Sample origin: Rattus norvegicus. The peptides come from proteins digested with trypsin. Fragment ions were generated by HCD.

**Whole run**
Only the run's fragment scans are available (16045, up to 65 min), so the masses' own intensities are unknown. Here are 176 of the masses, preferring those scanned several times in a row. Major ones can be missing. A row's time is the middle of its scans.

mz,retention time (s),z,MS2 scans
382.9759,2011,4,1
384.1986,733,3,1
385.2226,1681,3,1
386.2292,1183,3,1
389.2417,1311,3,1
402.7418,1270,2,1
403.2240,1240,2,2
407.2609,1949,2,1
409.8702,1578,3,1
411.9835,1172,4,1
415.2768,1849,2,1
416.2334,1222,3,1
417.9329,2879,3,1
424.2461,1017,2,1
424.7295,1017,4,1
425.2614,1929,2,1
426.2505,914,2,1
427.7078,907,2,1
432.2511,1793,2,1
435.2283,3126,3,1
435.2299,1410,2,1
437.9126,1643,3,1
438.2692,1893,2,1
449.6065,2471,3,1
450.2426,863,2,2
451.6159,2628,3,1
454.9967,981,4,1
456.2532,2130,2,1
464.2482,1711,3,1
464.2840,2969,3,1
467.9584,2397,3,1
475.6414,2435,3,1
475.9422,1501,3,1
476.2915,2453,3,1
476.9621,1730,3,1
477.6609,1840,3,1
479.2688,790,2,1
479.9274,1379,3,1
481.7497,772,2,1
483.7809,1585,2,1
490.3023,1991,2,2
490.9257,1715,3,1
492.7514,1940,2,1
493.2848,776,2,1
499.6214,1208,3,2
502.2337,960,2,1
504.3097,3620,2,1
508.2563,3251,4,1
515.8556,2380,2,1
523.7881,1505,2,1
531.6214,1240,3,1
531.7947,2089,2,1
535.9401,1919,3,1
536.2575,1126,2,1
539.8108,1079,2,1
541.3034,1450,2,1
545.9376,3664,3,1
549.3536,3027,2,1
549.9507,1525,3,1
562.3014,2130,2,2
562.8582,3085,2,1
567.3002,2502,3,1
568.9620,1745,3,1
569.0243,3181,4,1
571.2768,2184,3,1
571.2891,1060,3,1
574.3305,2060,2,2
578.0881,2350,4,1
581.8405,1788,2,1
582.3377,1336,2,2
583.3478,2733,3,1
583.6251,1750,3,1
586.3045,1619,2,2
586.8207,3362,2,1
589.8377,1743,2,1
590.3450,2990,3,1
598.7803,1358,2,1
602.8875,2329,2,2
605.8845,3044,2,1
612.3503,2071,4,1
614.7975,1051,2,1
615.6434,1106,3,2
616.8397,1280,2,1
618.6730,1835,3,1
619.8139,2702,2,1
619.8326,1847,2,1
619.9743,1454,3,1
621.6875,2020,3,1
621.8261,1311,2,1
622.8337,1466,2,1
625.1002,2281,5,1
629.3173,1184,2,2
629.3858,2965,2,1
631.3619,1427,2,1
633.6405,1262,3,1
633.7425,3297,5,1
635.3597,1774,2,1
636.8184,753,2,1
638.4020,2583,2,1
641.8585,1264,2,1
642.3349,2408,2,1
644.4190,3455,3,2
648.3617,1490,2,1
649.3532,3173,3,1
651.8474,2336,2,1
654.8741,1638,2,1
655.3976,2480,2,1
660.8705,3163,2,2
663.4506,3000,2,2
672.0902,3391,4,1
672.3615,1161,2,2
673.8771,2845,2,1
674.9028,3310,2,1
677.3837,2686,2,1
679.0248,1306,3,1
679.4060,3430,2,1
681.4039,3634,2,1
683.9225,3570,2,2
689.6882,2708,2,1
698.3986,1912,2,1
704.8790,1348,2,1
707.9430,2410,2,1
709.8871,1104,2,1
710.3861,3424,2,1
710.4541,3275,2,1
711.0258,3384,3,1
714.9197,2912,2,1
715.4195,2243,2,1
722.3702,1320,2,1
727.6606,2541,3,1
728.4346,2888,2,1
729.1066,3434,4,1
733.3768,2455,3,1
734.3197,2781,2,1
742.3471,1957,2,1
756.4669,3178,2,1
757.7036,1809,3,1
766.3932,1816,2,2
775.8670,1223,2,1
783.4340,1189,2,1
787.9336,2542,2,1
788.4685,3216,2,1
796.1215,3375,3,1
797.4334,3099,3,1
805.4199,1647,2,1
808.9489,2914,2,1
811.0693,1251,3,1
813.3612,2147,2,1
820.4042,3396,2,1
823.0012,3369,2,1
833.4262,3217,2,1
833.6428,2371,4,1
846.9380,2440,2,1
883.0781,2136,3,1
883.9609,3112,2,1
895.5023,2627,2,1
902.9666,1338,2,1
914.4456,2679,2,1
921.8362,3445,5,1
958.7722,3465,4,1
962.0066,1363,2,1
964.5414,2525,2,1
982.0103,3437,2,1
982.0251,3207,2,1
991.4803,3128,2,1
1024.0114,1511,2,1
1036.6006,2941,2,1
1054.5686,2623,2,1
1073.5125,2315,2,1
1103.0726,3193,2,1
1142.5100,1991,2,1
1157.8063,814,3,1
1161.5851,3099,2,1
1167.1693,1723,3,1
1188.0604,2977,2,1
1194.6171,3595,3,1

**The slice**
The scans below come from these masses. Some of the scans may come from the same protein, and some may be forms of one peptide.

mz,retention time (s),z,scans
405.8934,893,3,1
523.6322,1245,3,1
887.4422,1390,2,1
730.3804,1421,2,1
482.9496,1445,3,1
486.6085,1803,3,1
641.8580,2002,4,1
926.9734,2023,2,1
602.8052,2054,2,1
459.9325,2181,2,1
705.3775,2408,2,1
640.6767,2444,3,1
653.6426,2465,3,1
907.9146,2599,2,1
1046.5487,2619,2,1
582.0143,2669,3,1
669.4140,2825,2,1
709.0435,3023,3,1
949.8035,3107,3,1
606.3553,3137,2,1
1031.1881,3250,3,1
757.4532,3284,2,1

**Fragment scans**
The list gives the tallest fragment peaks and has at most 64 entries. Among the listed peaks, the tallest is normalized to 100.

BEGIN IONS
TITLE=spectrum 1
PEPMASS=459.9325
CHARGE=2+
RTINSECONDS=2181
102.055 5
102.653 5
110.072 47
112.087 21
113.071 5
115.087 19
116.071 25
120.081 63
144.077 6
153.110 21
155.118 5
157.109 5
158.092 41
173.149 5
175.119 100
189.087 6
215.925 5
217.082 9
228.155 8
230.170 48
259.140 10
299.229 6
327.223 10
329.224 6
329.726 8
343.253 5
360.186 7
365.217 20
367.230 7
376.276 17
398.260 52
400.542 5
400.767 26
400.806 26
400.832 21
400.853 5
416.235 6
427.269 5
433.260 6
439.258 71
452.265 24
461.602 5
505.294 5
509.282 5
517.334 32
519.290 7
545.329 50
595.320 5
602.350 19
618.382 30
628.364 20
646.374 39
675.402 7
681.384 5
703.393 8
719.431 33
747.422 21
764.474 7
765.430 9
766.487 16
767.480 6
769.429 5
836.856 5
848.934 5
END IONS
Interpretation: no reliable match

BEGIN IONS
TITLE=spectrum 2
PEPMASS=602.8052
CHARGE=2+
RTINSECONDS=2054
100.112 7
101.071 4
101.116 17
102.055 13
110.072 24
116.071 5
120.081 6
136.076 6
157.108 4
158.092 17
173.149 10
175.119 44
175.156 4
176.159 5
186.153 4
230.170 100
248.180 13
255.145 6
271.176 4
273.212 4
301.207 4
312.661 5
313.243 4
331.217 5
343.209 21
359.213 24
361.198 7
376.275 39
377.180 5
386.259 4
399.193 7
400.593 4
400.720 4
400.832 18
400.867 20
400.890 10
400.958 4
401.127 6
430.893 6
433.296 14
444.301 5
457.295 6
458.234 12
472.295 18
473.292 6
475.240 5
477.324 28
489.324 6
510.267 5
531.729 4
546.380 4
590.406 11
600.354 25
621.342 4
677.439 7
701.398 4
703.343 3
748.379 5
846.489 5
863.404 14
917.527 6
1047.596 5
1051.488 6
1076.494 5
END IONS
Interpretation: no confident match

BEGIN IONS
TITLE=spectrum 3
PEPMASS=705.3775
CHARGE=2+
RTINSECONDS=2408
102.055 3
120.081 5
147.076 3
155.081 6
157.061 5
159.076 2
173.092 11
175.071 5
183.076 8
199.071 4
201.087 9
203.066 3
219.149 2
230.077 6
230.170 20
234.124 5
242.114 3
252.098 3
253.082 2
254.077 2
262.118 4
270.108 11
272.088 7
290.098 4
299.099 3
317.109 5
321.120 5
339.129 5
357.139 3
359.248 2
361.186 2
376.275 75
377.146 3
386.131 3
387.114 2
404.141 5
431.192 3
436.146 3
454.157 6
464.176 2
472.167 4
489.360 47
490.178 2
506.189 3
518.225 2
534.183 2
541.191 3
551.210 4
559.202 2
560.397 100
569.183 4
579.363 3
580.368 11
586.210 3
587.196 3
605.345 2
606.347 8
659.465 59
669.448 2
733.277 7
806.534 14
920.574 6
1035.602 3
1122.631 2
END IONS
Interpretation: EASSDNFVAIK(tmt)
Conf.: firm
From: UBX domain-containing protein 4 (Ubxn4, Q5HZY0)
Marked peaks: 560.397 is y3 | 376.275 is y1 | 659.465 is y4 | 489.360 is y2 | 230.170 is intact tag | 806.534 is y5 | 270.108 is b3-H2O | 173.092 is a2 | 201.087 is b2 | 183.076 is b2-H2O | 272.088 is SSD-H2O internal | 733.277 is b7-H2O | 230.077 is DN internal | 920.574 is y6 | 404.141 is SSDN internal | 317.109 is SDN internal | 120.081 is F immonium | 234.124 is NF-CO internal | 175.071 is SS internal | 157.061 is SS-H2O internal | 472.167 is b5-H2O | 262.118 is NF internal | 290.098 is SSD internal | 587.196 is b6-NH3 | 1035.602 is y7 | 147.076 is SS-CO internal | 203.066 is SD internal | 377.146 is DNF internal | 357.139 is b4-H2O | 299.099 is SDN-H2O internal | 586.210 is b6-H2O | 102.055 is a1 | 361.186 is NFV internal | 464.176 is SDNF internal | 159.076 is AS internal | 490.178 is b5 | 359.248 is y1-NH3 | 1122.631 is y8

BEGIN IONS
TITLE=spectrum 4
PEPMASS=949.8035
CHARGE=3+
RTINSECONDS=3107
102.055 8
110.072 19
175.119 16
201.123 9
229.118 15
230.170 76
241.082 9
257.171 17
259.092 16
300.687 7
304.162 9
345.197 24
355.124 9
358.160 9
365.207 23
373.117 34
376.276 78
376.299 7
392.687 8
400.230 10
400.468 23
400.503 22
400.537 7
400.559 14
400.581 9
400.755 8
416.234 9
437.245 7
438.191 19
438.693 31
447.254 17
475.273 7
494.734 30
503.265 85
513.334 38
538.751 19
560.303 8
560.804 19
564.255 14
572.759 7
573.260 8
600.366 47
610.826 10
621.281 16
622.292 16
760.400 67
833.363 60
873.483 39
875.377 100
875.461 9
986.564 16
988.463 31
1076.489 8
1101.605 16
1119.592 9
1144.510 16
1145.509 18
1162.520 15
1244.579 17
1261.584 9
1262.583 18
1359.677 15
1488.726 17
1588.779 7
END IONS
Interpretation: (tmt)-DASPC(cam)DLSSVVEEENLIC(cam)SHK(tmt)
Conf.: firm
From: A-kinase anchor protein 13 (Akap13, F1M3G7)
Marked peaks: 875.377 is b6 | 503.265 is b3 | 376.276 is y1 | 230.170 is intact tag | 760.400 is y4 | 600.366 is y3 | 873.483 is y5 | 513.334 is y2 | 373.117 is PC(cam)D internal | 988.463 is b7 | 345.197 is b1 | 110.072 is H immonium | 1145.509 is b9-H2O 13C | 257.171 is y2++ | 1144.510 is b9-H2O | 259.092 is EE internal | 986.564 is y6 | 1162.520 is b9 | 229.118 is DL internal | 201.123 is LS internal | 1261.584 is b10 | 416.234 is b2 | 241.082 is EE-H2O internal | 358.160 is VEE internal | 102.055 is E immonium | 437.245 is y5++ | 300.687 is y3++ | 475.273 is a3

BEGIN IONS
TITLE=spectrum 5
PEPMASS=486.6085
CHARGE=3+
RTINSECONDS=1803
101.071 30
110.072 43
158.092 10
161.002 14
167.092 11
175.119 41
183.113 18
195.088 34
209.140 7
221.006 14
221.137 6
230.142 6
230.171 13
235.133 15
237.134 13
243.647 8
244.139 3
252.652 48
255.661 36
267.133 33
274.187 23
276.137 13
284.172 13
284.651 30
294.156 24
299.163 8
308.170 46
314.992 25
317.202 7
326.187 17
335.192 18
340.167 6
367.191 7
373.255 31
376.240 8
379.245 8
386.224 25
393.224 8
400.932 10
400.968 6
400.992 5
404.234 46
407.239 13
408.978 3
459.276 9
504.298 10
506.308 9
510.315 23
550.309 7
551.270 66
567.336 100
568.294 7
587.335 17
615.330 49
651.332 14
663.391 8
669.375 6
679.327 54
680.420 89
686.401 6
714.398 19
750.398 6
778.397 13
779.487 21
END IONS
Interpretation: (tmt)-SSM(ox)QVLGHVVR
Conf.: firm
From: A-kinase anchor protein 13 (Akap13, F1M3G7)
Marked peaks: 567.336 is y5 | 680.420 is y6 | 551.270 is b3 | 679.327 is b4 | 615.330 is b4-CH4SO | 404.234 is b2 | 308.170 is LGH internal | 110.072 is H immonium | 175.119 is y1 | 255.661 is y4++ | 195.088 is GH internal | 373.255 is y3 | 101.071 is Q immonium | 386.224 is b2-H2O | 294.156 is GHV internal | 510.315 is y4 | 274.187 is y2 | 779.487 is y7 | 714.398 is b5-CH4SO | 651.332 is a4 | 407.239 is VLGH internal | 230.171 is intact tag | 237.134 is HV internal | 284.172 is y5++ | 778.397 is b5 | 167.092 is GH-CO internal | 158.092 is y1-NH3 | 663.391 is y6-NH3 | 376.240 is a2 | 393.224 is GHVV internal | 209.140 is HV-CO internal | 317.202 is b1 | 550.309 is y5-NH3 | 750.398 is a5

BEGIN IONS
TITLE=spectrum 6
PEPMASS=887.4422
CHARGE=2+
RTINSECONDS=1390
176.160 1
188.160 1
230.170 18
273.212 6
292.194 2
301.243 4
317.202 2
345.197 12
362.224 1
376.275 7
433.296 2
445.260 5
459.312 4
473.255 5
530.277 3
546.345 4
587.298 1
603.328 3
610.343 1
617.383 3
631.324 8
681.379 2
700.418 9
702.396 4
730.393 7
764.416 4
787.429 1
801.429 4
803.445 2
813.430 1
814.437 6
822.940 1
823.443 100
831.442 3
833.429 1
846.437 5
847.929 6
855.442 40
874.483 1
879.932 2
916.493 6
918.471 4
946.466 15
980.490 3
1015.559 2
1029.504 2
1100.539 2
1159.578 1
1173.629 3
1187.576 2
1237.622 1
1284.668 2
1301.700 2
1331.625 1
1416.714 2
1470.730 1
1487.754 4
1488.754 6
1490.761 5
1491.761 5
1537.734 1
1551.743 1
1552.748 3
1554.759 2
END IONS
Interpretation: (tmt)-DQGTVTDM(ox)ASM(ox)K(tmt)
Conf.: firm
From: Phospholipase B-like 1 (Plbd1, Q5U2V4)
Marked peaks: 855.442 is precursor-CH4SO++ | 230.170 is intact tag | 946.466 is b7 | 345.197 is b1 | 631.324 is b4 | 730.393 is b5 | 376.275 is y1 | 473.255 is b2 | 445.260 is a2 | 918.471 is a7 | 546.345 is y3-CH4SO | 702.396 is a5 | 764.416 is y5-CH4SO | 459.312 is y2-CH4SO | 530.277 is b3 | 603.328 is a4 | 617.383 is y4-CH4SO | 831.442 is b6 | 980.490 is y7-CH4SO | 1100.539 is b9-CH4SO | 1029.504 is b8-CH4SO | 803.445 is a6 | 317.202 is a1 | 681.379 is y4 | 1187.576 is b10-CH4SO | 610.343 is y3 | 1237.622 is y10-CH4SO | 813.430 is b6-H2O

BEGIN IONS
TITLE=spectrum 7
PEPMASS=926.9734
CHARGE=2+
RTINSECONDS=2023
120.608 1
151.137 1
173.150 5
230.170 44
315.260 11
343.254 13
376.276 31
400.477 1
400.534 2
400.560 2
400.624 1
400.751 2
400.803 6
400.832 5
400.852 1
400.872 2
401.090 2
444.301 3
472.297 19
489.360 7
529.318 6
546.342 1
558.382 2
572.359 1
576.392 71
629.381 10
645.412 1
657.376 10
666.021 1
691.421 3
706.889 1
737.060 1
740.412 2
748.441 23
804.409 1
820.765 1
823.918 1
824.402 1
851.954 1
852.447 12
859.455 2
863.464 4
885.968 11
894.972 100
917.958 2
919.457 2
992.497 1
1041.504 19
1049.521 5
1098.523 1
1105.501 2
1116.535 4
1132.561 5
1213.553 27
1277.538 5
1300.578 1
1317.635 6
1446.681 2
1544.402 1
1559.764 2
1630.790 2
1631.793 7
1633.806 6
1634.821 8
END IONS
Interpretation: (tmt)-LEGQM(ox)GEDGN(deam)SIK(tmt)
Conf.: firm
From: Neural cell adhesion molecule 1 (Ncam1, P13596)
Marked peaks: 894.972 is precursor-CH4SO++ | 576.392 is y3 | 230.170 is intact tag | 376.276 is y1 | 1213.553 is b10-CH4SO | 748.441 is y5 | 1041.504 is b8-CH4SO | 472.297 is b2 | 343.254 is b1 | 315.260 is a1 | 657.376 is b4 | 629.381 is a4 | 489.360 is y2 | 529.318 is b3 | 1132.561 is y9-CH4SO | 1049.521 is y8 | 863.464 is y6 | 691.421 is y4 | 444.301 is a2 | 740.412 is b5-CH4SO | 1446.681 is y12-CH4SO | 1105.501 is b8 | 917.958 is precursor-H2O++ | 558.382 is y3-H2O | 1300.578 is b11-CH4SO | 1098.523 is b9-CH4SO | 804.409 is b5

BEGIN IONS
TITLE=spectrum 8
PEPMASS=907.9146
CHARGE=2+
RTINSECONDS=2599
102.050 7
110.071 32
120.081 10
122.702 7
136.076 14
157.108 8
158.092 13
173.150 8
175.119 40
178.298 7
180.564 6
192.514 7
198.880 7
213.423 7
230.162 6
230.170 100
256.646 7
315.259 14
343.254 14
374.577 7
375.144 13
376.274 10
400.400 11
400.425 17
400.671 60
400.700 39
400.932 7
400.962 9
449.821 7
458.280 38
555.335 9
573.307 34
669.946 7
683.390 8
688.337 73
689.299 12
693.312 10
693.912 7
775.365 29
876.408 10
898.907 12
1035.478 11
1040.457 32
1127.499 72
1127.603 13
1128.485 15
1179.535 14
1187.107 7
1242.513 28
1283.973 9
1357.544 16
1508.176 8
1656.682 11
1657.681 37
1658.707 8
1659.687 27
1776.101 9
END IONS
Interpretation: (tmt)-LDDDSPYSGPFC(cam)GR
Conf.: firm
From: SAM domain-containing protein SAMSN-1 (Samsn1, A0A0G2K960)
Marked peaks: 230.170 is intact tag | 688.337 is b4 | 1127.499 is y10 | 175.119 is y1 | 458.280 is b2 | 573.307 is b3 | 1040.457 is y9 | 775.365 is b5 | 1242.513 is y11 | 1357.544 is y12 | 136.076 is Y immonium | 343.254 is b1 | 315.259 is a1 | 1179.535 is b9 | 158.092 is y1-NH3 | 375.144 is y3-NH3 | 898.907 is precursor-H2O++ | 1035.478 is b7 | 693.312 is y6 | 120.081 is F immonium | 157.108 is y1-H2O

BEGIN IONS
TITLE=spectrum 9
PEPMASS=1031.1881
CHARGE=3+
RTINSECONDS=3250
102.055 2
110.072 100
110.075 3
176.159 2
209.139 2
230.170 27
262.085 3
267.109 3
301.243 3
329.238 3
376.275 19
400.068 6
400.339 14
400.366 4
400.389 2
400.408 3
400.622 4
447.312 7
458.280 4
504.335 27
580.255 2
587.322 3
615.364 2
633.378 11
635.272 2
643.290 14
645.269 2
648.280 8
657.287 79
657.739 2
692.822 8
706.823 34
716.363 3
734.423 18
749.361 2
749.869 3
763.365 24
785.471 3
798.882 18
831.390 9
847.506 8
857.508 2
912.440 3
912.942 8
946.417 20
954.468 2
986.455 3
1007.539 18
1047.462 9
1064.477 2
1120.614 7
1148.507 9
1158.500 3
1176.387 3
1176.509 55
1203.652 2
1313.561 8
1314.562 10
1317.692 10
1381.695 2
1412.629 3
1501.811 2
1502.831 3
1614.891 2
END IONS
Interpretation: (tmt)-VEEEDDTEHVLALNM(ox)LC(cam)LTEGAK(tmt) with an M+1 precursor
Conf.: firm
From: Nucleoplasmin-3 (Npm3, D3ZYK9)
Marked peaks: 110.072 is H immonium | 657.287 is b9++ | 1176.509 is b8 | 706.823 is b10++ | 230.170 is intact tag | 504.335 is y3 | 763.365 is b11++ | 946.417 is b6 | 376.275 is y1 | 734.423 is y5 | 1007.539 is y7 | 798.882 is b12++ | 633.378 is y4 | 1317.692 is y10-CH4SO | 1314.562 is b9 13C | 1047.462 is b7 | 831.390 is b5 | 1148.507 is a8 | 1313.561 is b9 | 648.280 is b9-H2O++ | 847.506 is y6 | 912.942 is b14++ 13C | 1120.614 is y8 | 447.312 is y2 | 458.280 is b2 | 587.322 is b3 | 1158.500 is b8-H2O | 716.363 is b4 | 267.109 is EH internal | 301.243 is a1 | 329.238 is b1 | 262.085 is NM(ox) internal | 912.440 is b14++ | 1412.629 is b10 | 615.364 is y4-H2O | 1381.695 is y10 | 102.055 is E immonium | 1203.652 is y9-CH4SO

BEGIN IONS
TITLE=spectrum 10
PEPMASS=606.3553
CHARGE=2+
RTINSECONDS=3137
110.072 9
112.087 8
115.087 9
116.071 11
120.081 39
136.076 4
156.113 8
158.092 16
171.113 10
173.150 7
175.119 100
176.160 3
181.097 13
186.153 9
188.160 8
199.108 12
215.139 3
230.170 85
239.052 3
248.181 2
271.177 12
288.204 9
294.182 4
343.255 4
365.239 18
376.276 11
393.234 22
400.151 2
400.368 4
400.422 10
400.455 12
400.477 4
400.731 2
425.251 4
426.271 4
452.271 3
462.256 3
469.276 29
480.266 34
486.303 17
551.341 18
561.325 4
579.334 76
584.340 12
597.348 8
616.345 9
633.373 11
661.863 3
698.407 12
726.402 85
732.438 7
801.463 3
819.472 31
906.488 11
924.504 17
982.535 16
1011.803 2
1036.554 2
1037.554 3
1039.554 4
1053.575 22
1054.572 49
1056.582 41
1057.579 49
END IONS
Interpretation: (tmt)-YSVFPTLR
Conf.: good
From: Acyloxyacyl hydrolase (Aoah, A0A0G2K753)
Marked peaks: 175.119 is y1 | 726.402 is b4 | 230.170 is intact tag | 579.334 is b3 | 120.081 is F immonium | 480.266 is b2 | 819.472 is y7 | 469.276 is y4-NH3 | 393.234 is b1 | 365.239 is a1 | 551.341 is a3 | 486.303 is y4 | 924.504 is b6 | 158.092 is y1-NH3 | 181.097 is PT-H2O internal | 698.407 is a4 | 271.177 is y2-NH3 | 199.108 is PT internal | 633.373 is y5 | 906.488 is b6-H2O | 171.113 is PT-CO internal | 616.345 is y5-NH3 | 288.204 is y2 | 112.087 is R-NH3 immonium | 597.348 is precursor-H2O++ | 732.438 is y6 | 561.325 is b3-H2O | 136.076 is Y immonium | 215.139 is TL internal | 462.256 is b2-H2O | 452.271 is a2 | 801.463 is y7-H2O

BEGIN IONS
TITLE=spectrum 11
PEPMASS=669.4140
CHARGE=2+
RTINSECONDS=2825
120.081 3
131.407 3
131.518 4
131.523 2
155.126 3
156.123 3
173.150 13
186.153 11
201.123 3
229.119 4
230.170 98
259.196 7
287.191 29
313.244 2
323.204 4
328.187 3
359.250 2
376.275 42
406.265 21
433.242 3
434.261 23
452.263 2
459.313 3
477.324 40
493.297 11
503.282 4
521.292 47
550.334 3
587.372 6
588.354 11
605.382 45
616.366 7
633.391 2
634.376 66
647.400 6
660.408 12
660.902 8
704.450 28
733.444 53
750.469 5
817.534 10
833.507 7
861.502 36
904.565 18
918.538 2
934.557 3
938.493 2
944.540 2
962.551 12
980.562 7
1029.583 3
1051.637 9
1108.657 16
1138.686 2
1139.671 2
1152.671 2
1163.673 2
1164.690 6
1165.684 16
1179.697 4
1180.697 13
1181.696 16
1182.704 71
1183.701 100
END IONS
Interpretation: (tmt)-GFSLVQTK(tmt)
Conf.: firm
From: Protein XRP2 (Rp2, A6JZU2)
Marked peaks: 230.170 is intact tag | 634.376 is b4 | 733.444 is b5 | 521.292 is b3 | 605.382 is y3 | 376.275 is y1 | 477.324 is y2 | 861.502 is b6 | 287.191 is b1 | 704.450 is y4 | 434.261 is b2 | 406.265 is a2 | 904.565 is y6 | 962.551 is b7 | 660.408 is precursor-H2O++ | 588.354 is y3-NH3 | 493.297 is a3 | 817.534 is y5 | 1051.637 is y7 | 660.902 is precursor-NH3++ | 616.366 is b4-H2O | 833.507 is a6 | 259.196 is a1 | 587.372 is y3-H2O | 503.282 is b3-H2O | 934.557 is a7 | 459.313 is y2-H2O | 120.081 is F immonium | 201.123 is SL internal | 944.540 is b7-H2O | 359.250 is y1-NH3

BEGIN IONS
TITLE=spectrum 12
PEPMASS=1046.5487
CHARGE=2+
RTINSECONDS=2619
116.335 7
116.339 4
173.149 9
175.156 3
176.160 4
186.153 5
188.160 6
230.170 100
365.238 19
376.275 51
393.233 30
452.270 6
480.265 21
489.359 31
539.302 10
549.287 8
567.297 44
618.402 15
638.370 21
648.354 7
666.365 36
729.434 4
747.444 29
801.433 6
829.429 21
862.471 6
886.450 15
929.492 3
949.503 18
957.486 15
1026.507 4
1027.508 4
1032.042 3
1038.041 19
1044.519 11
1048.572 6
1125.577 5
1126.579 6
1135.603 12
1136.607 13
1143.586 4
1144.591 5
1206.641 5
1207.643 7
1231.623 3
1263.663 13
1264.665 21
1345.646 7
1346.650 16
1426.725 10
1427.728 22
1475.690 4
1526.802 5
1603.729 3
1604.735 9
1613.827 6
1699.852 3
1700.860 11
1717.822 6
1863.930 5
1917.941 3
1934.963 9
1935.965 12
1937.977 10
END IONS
Interpretation: (tmt)-YSSVYGASVSDEELK(tmt)
Conf.: firm
From: Coiled-coil-helix-coiled-coil-helix domain containing 3 (Chchd3, A0A8I6AD55)
Marked peaks: 230.170 is intact tag | 376.275 is y1 | 567.297 is b3 | 666.365 is b4 | 489.359 is y2 | 393.233 is b1 | 747.444 is y4 | 829.429 is b5 | 638.370 is a4 | 480.265 is b2 | 1038.041 is precursor-NH3++ | 365.238 is a1 | 949.503 is y6 | 886.450 is b6 | 957.486 is b7 | 618.402 is y3 | 1136.607 is y8 13C | 1263.663 is y10 | 1135.603 is y8 | 1044.519 is b8 | 539.302 is a3 | 1426.725 is y11 | 549.287 is b3-H2O | 1345.646 is b11 | 648.354 is b4-H2O | 1207.643 is y9 13C | 862.471 is y5 | 801.433 is a5 | 1126.579 is b9-H2O 13C | 452.270 is a2 | 1048.572 is y7 | 1144.591 is b9 13C | 1206.641 is y9 | 1125.577 is b9-H2O | 729.434 is y4-H2O | 1027.508 is b8-H2O 13C | 1143.586 is b9 | 1026.507 is b8-H2O | 929.492 is a7 | 1603.729 is b13 | 1699.852 is y14

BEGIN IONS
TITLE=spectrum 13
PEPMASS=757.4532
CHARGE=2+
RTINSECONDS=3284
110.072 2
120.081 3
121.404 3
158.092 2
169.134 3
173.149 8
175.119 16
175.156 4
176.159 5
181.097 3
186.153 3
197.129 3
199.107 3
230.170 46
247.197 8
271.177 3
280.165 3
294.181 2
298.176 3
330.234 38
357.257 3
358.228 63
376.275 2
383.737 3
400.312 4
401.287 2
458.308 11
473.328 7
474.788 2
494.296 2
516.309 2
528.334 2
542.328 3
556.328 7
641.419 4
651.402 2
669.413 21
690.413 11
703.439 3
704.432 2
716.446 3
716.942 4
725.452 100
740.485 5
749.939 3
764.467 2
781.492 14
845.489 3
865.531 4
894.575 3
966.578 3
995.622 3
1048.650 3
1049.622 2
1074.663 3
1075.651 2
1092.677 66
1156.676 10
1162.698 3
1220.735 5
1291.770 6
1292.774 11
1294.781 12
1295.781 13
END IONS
Interpretation: (tmt)-QPTLPVTM(ox)LIR
Conf.: firm
From: Nuclear pore complex protein Nup50 (Nup50, O08587)
Marked peaks: 725.452 is precursor-CH4SO++ | 1092.677 is y10-CH4SO | 358.228 is b1 | 230.170 is intact tag | 330.234 is a1 | 669.413 is b4 | 175.119 is y1 | 781.492 is y7-CH4SO | 1156.676 is y10 | 556.328 is b3 | 641.419 is a4 | 865.531 is b6 | 845.489 is y7 | 298.176 is PVT internal | 271.177 is y2-NH3 | 894.575 is y8-CH4SO | 280.165 is PVT-H2O internal | 966.578 is b7 | 1162.698 is b9-CH4SO | 995.622 is y9-CH4SO | 401.287 is y3 | 1049.622 is b8-CH4SO | 158.092 is y1-NH3 | 528.334 is a3 | 651.402 is b4-H2O

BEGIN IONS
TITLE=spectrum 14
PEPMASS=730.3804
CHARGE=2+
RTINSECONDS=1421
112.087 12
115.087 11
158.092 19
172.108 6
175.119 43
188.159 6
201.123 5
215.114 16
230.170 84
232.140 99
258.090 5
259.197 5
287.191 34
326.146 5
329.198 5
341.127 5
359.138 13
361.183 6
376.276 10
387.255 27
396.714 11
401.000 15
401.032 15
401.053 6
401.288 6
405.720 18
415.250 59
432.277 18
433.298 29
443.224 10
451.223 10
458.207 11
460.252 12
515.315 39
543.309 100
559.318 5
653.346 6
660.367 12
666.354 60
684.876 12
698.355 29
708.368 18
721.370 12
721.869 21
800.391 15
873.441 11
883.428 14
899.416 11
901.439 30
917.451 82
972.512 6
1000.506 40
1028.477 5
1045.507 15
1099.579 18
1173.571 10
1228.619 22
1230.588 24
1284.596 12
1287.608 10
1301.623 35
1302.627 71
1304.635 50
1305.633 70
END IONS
Interpretation: (tmt)-GQQPC(cam)TVVEGR
Conf.: firm
From: Scavenger receptor class F, member 2 (Scarf2, D3ZBQ5)
Marked peaks: 543.309 is b3 | 232.140 is y2 | 230.170 is intact tag | 917.451 is y8 | 415.250 is b2 | 175.119 is y1 | 1000.506 is b7 | 515.315 is a3 | 287.191 is b1 | 901.439 is b6 | 387.255 is a2 | 1228.619 is b9 | 721.869 is precursor-NH3++ | 158.092 is y1-NH3 | 1099.579 is b8 | 215.114 is y2-NH3 | 1045.507 is y9 | 800.391 is b5 | 883.428 is b6-H2O | 359.138 is PC(cam)T internal | 460.252 is y4 | 660.367 is y6 | 112.087 is R-NH3 immonium | 721.370 is precursor-H2O++ | 873.441 is a6 | 458.207 is PC(cam)TV internal | 1173.571 is y10 | 443.224 is y4-NH3 | 972.512 is a7 | 361.183 is y3 | 259.197 is a1 | 559.318 is y5 | 341.127 is PC(cam)T-H2O internal | 201.123 is TV internal | 258.090 is PC(cam) internal | 1028.477 is y9-NH3

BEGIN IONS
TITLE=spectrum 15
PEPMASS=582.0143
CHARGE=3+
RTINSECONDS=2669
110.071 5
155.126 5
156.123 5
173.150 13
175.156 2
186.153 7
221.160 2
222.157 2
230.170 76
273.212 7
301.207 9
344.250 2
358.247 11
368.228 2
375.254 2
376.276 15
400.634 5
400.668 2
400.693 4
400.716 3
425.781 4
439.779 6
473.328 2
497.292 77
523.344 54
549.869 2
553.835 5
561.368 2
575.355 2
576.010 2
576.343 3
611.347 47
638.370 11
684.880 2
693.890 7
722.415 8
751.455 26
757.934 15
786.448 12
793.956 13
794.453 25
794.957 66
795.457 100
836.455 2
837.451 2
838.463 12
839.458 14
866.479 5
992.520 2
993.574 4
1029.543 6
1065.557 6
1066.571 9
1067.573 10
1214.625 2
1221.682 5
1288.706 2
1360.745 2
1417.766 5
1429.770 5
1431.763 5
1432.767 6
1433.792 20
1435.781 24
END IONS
Interpretation: (tmt)-AGK(tmt)YDLDFK(tmt)
Conf.: firm
From: Alpha-enolase (Eno1, P04764)
Marked peaks: 497.292 is b5++ | 230.170 is intact tag | 523.344 is y2 | 611.347 is b7++ | 751.455 is y4 | 376.276 is y1 | 638.370 is y3 | 358.247 is b3++ | 301.207 is b1 | 722.415 is y8++ | 273.212 is a1 | 439.779 is b4++ | 1029.543 is y6 | 553.835 is b6++ | 866.479 is y5 | 1221.682 is b7 | 993.574 is b5 | 576.343 is precursor-NH3+++ | 684.880 is b8++ | 576.010 is precursor-H2O+++

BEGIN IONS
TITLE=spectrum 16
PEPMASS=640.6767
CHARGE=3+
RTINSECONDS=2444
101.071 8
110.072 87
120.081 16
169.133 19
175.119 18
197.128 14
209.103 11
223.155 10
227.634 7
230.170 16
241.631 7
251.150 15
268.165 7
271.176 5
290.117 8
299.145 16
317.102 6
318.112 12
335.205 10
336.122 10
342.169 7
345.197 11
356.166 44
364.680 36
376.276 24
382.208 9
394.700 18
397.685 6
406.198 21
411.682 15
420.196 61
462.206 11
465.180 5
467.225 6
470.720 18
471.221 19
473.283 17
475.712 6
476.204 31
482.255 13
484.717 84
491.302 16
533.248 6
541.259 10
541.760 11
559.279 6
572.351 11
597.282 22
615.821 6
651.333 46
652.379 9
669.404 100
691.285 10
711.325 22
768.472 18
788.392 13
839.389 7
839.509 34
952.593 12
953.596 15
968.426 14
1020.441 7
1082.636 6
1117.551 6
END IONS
Interpretation: (tmt)-DHDNQEIAVPVANLR
Conf.: firm
From: Nucleoplasmin-3 (Npm3, D3ZYK9)
Marked peaks: 669.404 is y6 | 110.072 is H immonium | 484.717 is b6++ | 420.196 is b5++ | 356.166 is b4++ | 839.509 is y8 | 476.204 is b6-NH3++ | 597.282 is b3 | 711.325 is b4 | 169.133 is VP-CO internal | 175.119 is y1 | 768.472 is y7 | 473.283 is y4 | 299.145 is b3++ | 230.170 is intact tag | 411.682 is b5-NH3++ | 197.128 is VP internal | 968.426 is b6 | 482.255 is b2 | 952.593 is y9 | 345.197 is b1 | 572.351 is y5 | 541.760 is b7++ 13C | 335.205 is y6++ | 541.259 is b7++ | 382.208 is PVAN internal | 652.379 is y6-NH3 | 101.071 is Q immonium | 268.165 is AVP internal | 241.631 is b2++ | 839.389 is b5 | 475.712 is b6-H2O++ | 271.176 is y2-NH3

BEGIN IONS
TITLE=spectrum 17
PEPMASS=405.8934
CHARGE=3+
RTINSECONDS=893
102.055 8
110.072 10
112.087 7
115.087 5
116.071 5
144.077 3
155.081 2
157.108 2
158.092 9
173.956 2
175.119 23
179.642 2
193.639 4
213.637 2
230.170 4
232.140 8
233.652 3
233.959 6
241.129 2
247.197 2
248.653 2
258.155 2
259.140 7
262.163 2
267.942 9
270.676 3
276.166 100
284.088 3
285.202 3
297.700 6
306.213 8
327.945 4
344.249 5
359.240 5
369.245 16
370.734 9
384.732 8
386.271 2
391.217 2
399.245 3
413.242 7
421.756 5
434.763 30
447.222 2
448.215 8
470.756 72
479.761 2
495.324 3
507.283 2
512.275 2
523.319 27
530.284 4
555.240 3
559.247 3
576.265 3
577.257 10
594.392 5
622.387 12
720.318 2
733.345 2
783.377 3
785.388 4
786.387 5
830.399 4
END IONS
Interpretation: (tmt)-RPGVEGDTR
Conf.: firm
From: Isoform 2 of Dihydropyrimidinase-related protein 3 (Dpysl3, Q62952-2) (or a close relative)
Marked peaks: 276.166 is y2 | 470.756 is b7++ | 523.319 is b3-NH3 | 175.119 is y1 | 622.387 is b4-NH3 | 577.257 is y5 | 158.092 is y1-NH3 | 384.732 is b5++ | 448.215 is y4 | 102.055 is E immonium | 259.140 is y2-NH3 | 413.242 is b6++ | 112.087 is R-NH3 immonium | 193.639 is b1++ | 830.399 is y8 | 230.170 is intact tag | 559.247 is y5-H2O | 555.240 is PGVEGD internal | 233.652 is b2-NH3++ | 270.676 is b3++ | 258.155 is y2-H2O | 512.275 is b8-H2O++ | 733.345 is y7 | 155.081 is PG internal | 386.271 is b1 | 262.163 is b3-NH3++ | 157.108 is y1-H2O

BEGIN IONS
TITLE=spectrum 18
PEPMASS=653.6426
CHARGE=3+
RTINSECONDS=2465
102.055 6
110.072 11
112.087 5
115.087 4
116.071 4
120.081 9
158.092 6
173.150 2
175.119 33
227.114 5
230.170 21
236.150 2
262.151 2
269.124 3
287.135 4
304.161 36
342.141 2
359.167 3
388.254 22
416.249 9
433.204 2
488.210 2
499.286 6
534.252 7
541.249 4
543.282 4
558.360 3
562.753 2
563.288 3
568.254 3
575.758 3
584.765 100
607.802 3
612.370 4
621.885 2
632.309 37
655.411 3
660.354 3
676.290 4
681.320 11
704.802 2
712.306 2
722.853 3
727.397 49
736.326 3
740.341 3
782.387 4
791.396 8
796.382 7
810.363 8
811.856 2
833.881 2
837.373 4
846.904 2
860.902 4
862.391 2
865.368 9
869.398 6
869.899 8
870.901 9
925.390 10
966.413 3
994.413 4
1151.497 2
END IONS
Interpretation: (tmt)-WM(ox)IDSRDEFTEER
Conf.: firm
From: Succinate dehydrogenase [ubiquinone] iron-sulfur subunit, mitochondrial (Sdhb, P21913)
Marked peaks: 584.765 is y9++ | 727.397 is b4-CH4SO | 632.309 is precursor-CH4SO+++ | 304.161 is y2 | 175.119 is y1 | 388.254 is a1 | 230.170 is intact tag | 681.320 is y5 | 925.390 is y7 | 416.249 is b1 | 120.081 is F immonium | 810.363 is y6 | 791.396 is b4 | 534.252 is y4 | 499.286 is b2-CH4SO | 158.092 is y1-NH3 | 102.055 is E immonium | 112.087 is R-NH3 immonium | 612.370 is b3-CH4SO | 541.249 is y8++ | 287.135 is y2-NH3 | 575.758 is y9-H2O++ | 563.288 is b2 | 359.167 is DSR internal | 1151.497 is y9-NH3 | 488.210 is SRDE internal | 433.204 is y3

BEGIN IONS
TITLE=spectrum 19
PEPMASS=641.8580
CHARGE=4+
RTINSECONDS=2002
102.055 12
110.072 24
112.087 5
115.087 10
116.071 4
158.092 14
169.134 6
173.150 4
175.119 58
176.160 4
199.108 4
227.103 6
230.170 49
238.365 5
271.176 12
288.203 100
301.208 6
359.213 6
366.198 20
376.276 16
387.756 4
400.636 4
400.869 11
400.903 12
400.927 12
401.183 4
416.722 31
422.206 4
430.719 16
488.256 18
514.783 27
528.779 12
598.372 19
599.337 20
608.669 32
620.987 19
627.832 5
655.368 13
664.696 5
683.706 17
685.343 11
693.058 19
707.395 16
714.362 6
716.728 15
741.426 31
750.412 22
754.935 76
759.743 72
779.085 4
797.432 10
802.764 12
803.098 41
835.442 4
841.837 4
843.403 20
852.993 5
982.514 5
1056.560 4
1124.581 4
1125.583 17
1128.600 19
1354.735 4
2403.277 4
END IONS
Interpretation: (tmt)-EESREPVPESPK(tmt)PAGVEIR
Conf.: firm
From: Isoform 2 of Dihydropyrimidinase-related protein 3 (Dpysl3, Q62952-2) (or a close relative)
Marked peaks: 288.203 is y2 | 754.935 is y12++ | 759.743 is b17+++ | 175.119 is y1 | 230.170 is intact tag | 608.669 is b12+++ | 741.426 is y7 | 843.403 is b5-NH3 | 366.198 is b4++ | 693.058 is y17+++ | 598.372 is y9++ | 488.256 is b2 | 683.706 is b15+++ | 430.719 is b5++ | 716.728 is b16+++ | 158.092 is y1-NH3 | 271.176 is y2-NH3 | 102.055 is E immonium | 528.779 is b7++ | 685.343 is b10++ | 797.432 is b18+++ | 227.103 is EP internal | 714.362 is b4-NH3 | 359.213 is b1 | 852.993 is y14++ | 664.696 is b14+++ | 112.087 is R-NH3 immonium | 199.108 is EP-CO internal | 1056.560 is b7 | 422.206 is b5-NH3++

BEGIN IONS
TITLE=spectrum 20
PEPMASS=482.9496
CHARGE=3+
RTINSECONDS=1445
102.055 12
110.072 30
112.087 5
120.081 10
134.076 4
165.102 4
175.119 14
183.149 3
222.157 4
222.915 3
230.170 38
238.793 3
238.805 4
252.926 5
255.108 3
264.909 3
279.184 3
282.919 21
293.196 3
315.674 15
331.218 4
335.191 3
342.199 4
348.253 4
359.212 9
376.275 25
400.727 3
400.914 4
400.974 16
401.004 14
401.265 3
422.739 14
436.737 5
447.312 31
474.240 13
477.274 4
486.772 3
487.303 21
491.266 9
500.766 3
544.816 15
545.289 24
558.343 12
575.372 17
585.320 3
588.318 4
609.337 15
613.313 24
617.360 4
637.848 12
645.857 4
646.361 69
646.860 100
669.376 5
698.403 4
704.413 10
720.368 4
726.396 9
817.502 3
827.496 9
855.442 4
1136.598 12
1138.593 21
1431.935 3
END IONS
Interpretation: (tmt)-EDRLEQAK(tmt)
Conf.: firm
From: Stimulator of interferon genes protein (Sting1, F1M391)
Marked peaks: 230.170 is intact tag | 447.312 is y2 | 376.275 is y1 | 613.313 is b3-NH3 | 487.303 is y6++ | 575.372 is y3 | 544.816 is y7++ | 315.674 is b3++ | 474.240 is b2 | 102.055 is E immonium | 558.343 is y3-NH3 | 704.413 is y4 | 726.396 is b4-NH3 | 359.212 is b1 | 436.737 is b5++ | 112.087 is R-NH3 immonium | 477.274 is precursor-NH3+++ | 331.218 is a1 | 855.442 is b5-NH3 | 817.502 is y5 | 500.766 is b6++

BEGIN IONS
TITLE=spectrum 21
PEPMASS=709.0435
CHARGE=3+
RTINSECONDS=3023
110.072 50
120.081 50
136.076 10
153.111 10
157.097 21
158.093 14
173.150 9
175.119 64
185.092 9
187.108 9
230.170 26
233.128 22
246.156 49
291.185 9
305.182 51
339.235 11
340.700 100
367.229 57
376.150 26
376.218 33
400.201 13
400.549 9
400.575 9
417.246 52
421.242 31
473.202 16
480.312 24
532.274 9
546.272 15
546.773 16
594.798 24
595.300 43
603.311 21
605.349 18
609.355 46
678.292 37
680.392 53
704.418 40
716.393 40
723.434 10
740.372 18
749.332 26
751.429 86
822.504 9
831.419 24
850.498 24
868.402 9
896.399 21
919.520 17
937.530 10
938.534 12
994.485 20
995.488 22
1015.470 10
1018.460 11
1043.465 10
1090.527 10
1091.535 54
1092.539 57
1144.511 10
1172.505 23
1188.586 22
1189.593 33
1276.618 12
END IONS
Interpretation: (tmt)-HLEAAVSPPYDIADLER
Conf.: firm
From: Ac2-233 (Igtp, Q7TPJ1)
Marked peaks: 340.700 is b4++ | 751.429 is b5 | 175.119 is y1 | 1092.539 is y9 13C | 367.229 is b1 | 1091.535 is y9 | 680.392 is b4 | 417.246 is y3 | 305.182 is b3++ | 110.072 is H immonium | 609.355 is b3 | 716.393 is y6 | 376.218 is b5++ | 376.150 is PYD internal | 230.170 is intact tag | 831.419 is y7 | 594.798 is y10++ | 850.498 is b6 | 480.312 is b2 | 1188.586 is y10 | 995.488 is y8 13C | 603.311 is y5 | 157.097 is SP-CO internal | 994.485 is y8 | 919.520 is b7-H2O | 473.202 is PPYD internal | 546.773 is y9++ 13C | 546.272 is y9++ | 158.093 is y1-NH3 | 938.534 is b7 13C | 339.235 is a1 | 136.076 is Y immonium | 723.434 is a5 | 937.530 is b7 | 532.274 is y4 | 822.504 is a6 | 185.092 is SP internal | 187.108 is VS internal

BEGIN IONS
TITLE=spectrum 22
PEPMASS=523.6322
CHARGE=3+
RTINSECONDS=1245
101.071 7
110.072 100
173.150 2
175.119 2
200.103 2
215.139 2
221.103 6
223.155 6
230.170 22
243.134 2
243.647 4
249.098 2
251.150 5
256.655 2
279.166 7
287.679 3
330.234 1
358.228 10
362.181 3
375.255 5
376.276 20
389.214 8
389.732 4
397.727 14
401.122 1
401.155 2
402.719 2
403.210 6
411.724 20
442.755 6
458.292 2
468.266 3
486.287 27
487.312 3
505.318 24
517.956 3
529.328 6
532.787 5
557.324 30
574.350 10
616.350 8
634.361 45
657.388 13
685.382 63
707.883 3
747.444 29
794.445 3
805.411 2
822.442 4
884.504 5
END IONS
Interpretation: (tmt)-QQAQHLEEK(tmt)
Conf.: firm
From: A-kinase anchor protein 13 (Akap13, F1M3G7)
Marked peaks: 110.072 is H immonium | 685.382 is b4 | 634.361 is y3 | 557.324 is b3 | 747.444 is y4 | 486.287 is b2 | 505.318 is y2 | 230.170 is intact tag | 376.276 is y1 | 411.724 is b5++ | 657.388 is a4 | 358.228 is b1 | 616.350 is y3-H2O | 101.071 is Q immonium | 442.755 is y5++ | 403.210 is b5-NH3++ | 223.155 is HL-CO internal | 529.328 is a3 | 884.504 is y5 | 251.150 is HL internal | 532.787 is b7++ | 822.442 is b5 | 517.956 is precursor-NH3+++ | 487.312 is y2-H2O | 468.266 is b6++ | 794.445 is a5 | 402.719 is b5-H2O++ | 458.292 is a2 | 243.134 is LE internal | 805.411 is b5-NH3 | 200.103 is QA internal | 215.139 is LE-CO internal | 330.234 is a1

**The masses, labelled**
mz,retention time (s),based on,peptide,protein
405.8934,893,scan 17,(tmt)-RPGVEGDTR,Dpysl3 (or a close relative)
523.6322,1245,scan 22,(tmt)-QQAQHLEEK(tmt),Akap13
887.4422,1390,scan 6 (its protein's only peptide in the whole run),(tmt)-DQGTVTDM(ox)ASM(ox)K(tmt),Plbd1 (rests on one peptide)
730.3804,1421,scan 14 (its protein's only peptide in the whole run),(tmt)-GQQPC(cam)TVVEGR,Scarf2 (rests on one peptide)
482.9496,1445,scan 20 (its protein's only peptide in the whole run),(tmt)-EDRLEQAK(tmt),Sting1 (rests on one peptide)
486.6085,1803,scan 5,(tmt)-SSM(ox)QVLGHVVR,Akap13
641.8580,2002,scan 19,(tmt)-EESREPVPESPK(tmt)PAGVEIR,Dpysl3 (or a close relative)
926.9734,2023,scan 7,(tmt)-LEGQM(ox)GEDGN(deam)SIK(tmt),Ncam1
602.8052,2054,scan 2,unlabelled,-
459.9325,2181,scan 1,unlabelled,-
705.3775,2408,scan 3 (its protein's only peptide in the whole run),EASSDNFVAIK(tmt),Ubxn4 (rests on one peptide)
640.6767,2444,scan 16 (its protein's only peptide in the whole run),(tmt)-DHDNQEIAVPVANLR,Npm3 (rests on one peptide)
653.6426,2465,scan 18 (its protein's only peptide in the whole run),(tmt)-WM(ox)IDSRDEFTEER,Sdhb (rests on one peptide)
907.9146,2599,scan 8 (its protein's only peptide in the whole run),(tmt)-LDDDSPYSGPFC(cam)GR,Samsn1 (rests on one peptide)
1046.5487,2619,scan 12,(tmt)-YSSVYGASVSDEELK(tmt),Chchd3
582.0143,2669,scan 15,(tmt)-AGK(tmt)YDLDFK(tmt),Eno1
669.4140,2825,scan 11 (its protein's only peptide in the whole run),(tmt)-GFSLVQTK(tmt),Rp2 (rests on one peptide)
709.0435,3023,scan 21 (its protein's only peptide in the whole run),(tmt)-HLEAAVSPPYDIADLER,Igtp (rests on one peptide)
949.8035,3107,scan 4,(tmt)-DASPC(cam)DLSSVVEEENLIC(cam)SHK(tmt),Akap13
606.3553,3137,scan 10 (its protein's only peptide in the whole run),(tmt)-YSVFPTLR,Aoah (rests on one peptide)
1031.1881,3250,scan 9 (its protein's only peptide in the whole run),(tmt)-VEEEDDTEHVLALNM(ox)LC(cam)LTEGAK(tmt) with an M+1 precursor,Npm3 (rests on one peptide)
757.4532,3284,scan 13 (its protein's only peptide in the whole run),(tmt)-QPTLPVTM(ox)LIR,Nup50 (rests on one peptide)

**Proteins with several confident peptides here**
- Scans 4, 5 and 22: 3 peptides of A-kinase anchor protein 13 (Akap13, F1M3G7). These scans cover residues 339-359, 1543-1553 and 2538-2546 of its 2760 residues.
- Scans 9 and 16: 2 peptides of Nucleoplasmin-3 (Npm3, D3ZYK9). These scans cover residues 54-76 and 88-102 of its 173 residues.
- Scans 17 and 19: 2 peptides of Isoform 2 of Dihydropyrimidinase-related protein 3 (Dpysl3, Q62952-2). These scans cover residues 78-86 and 92-110 of its 683 residues. Each could also come from a close relative.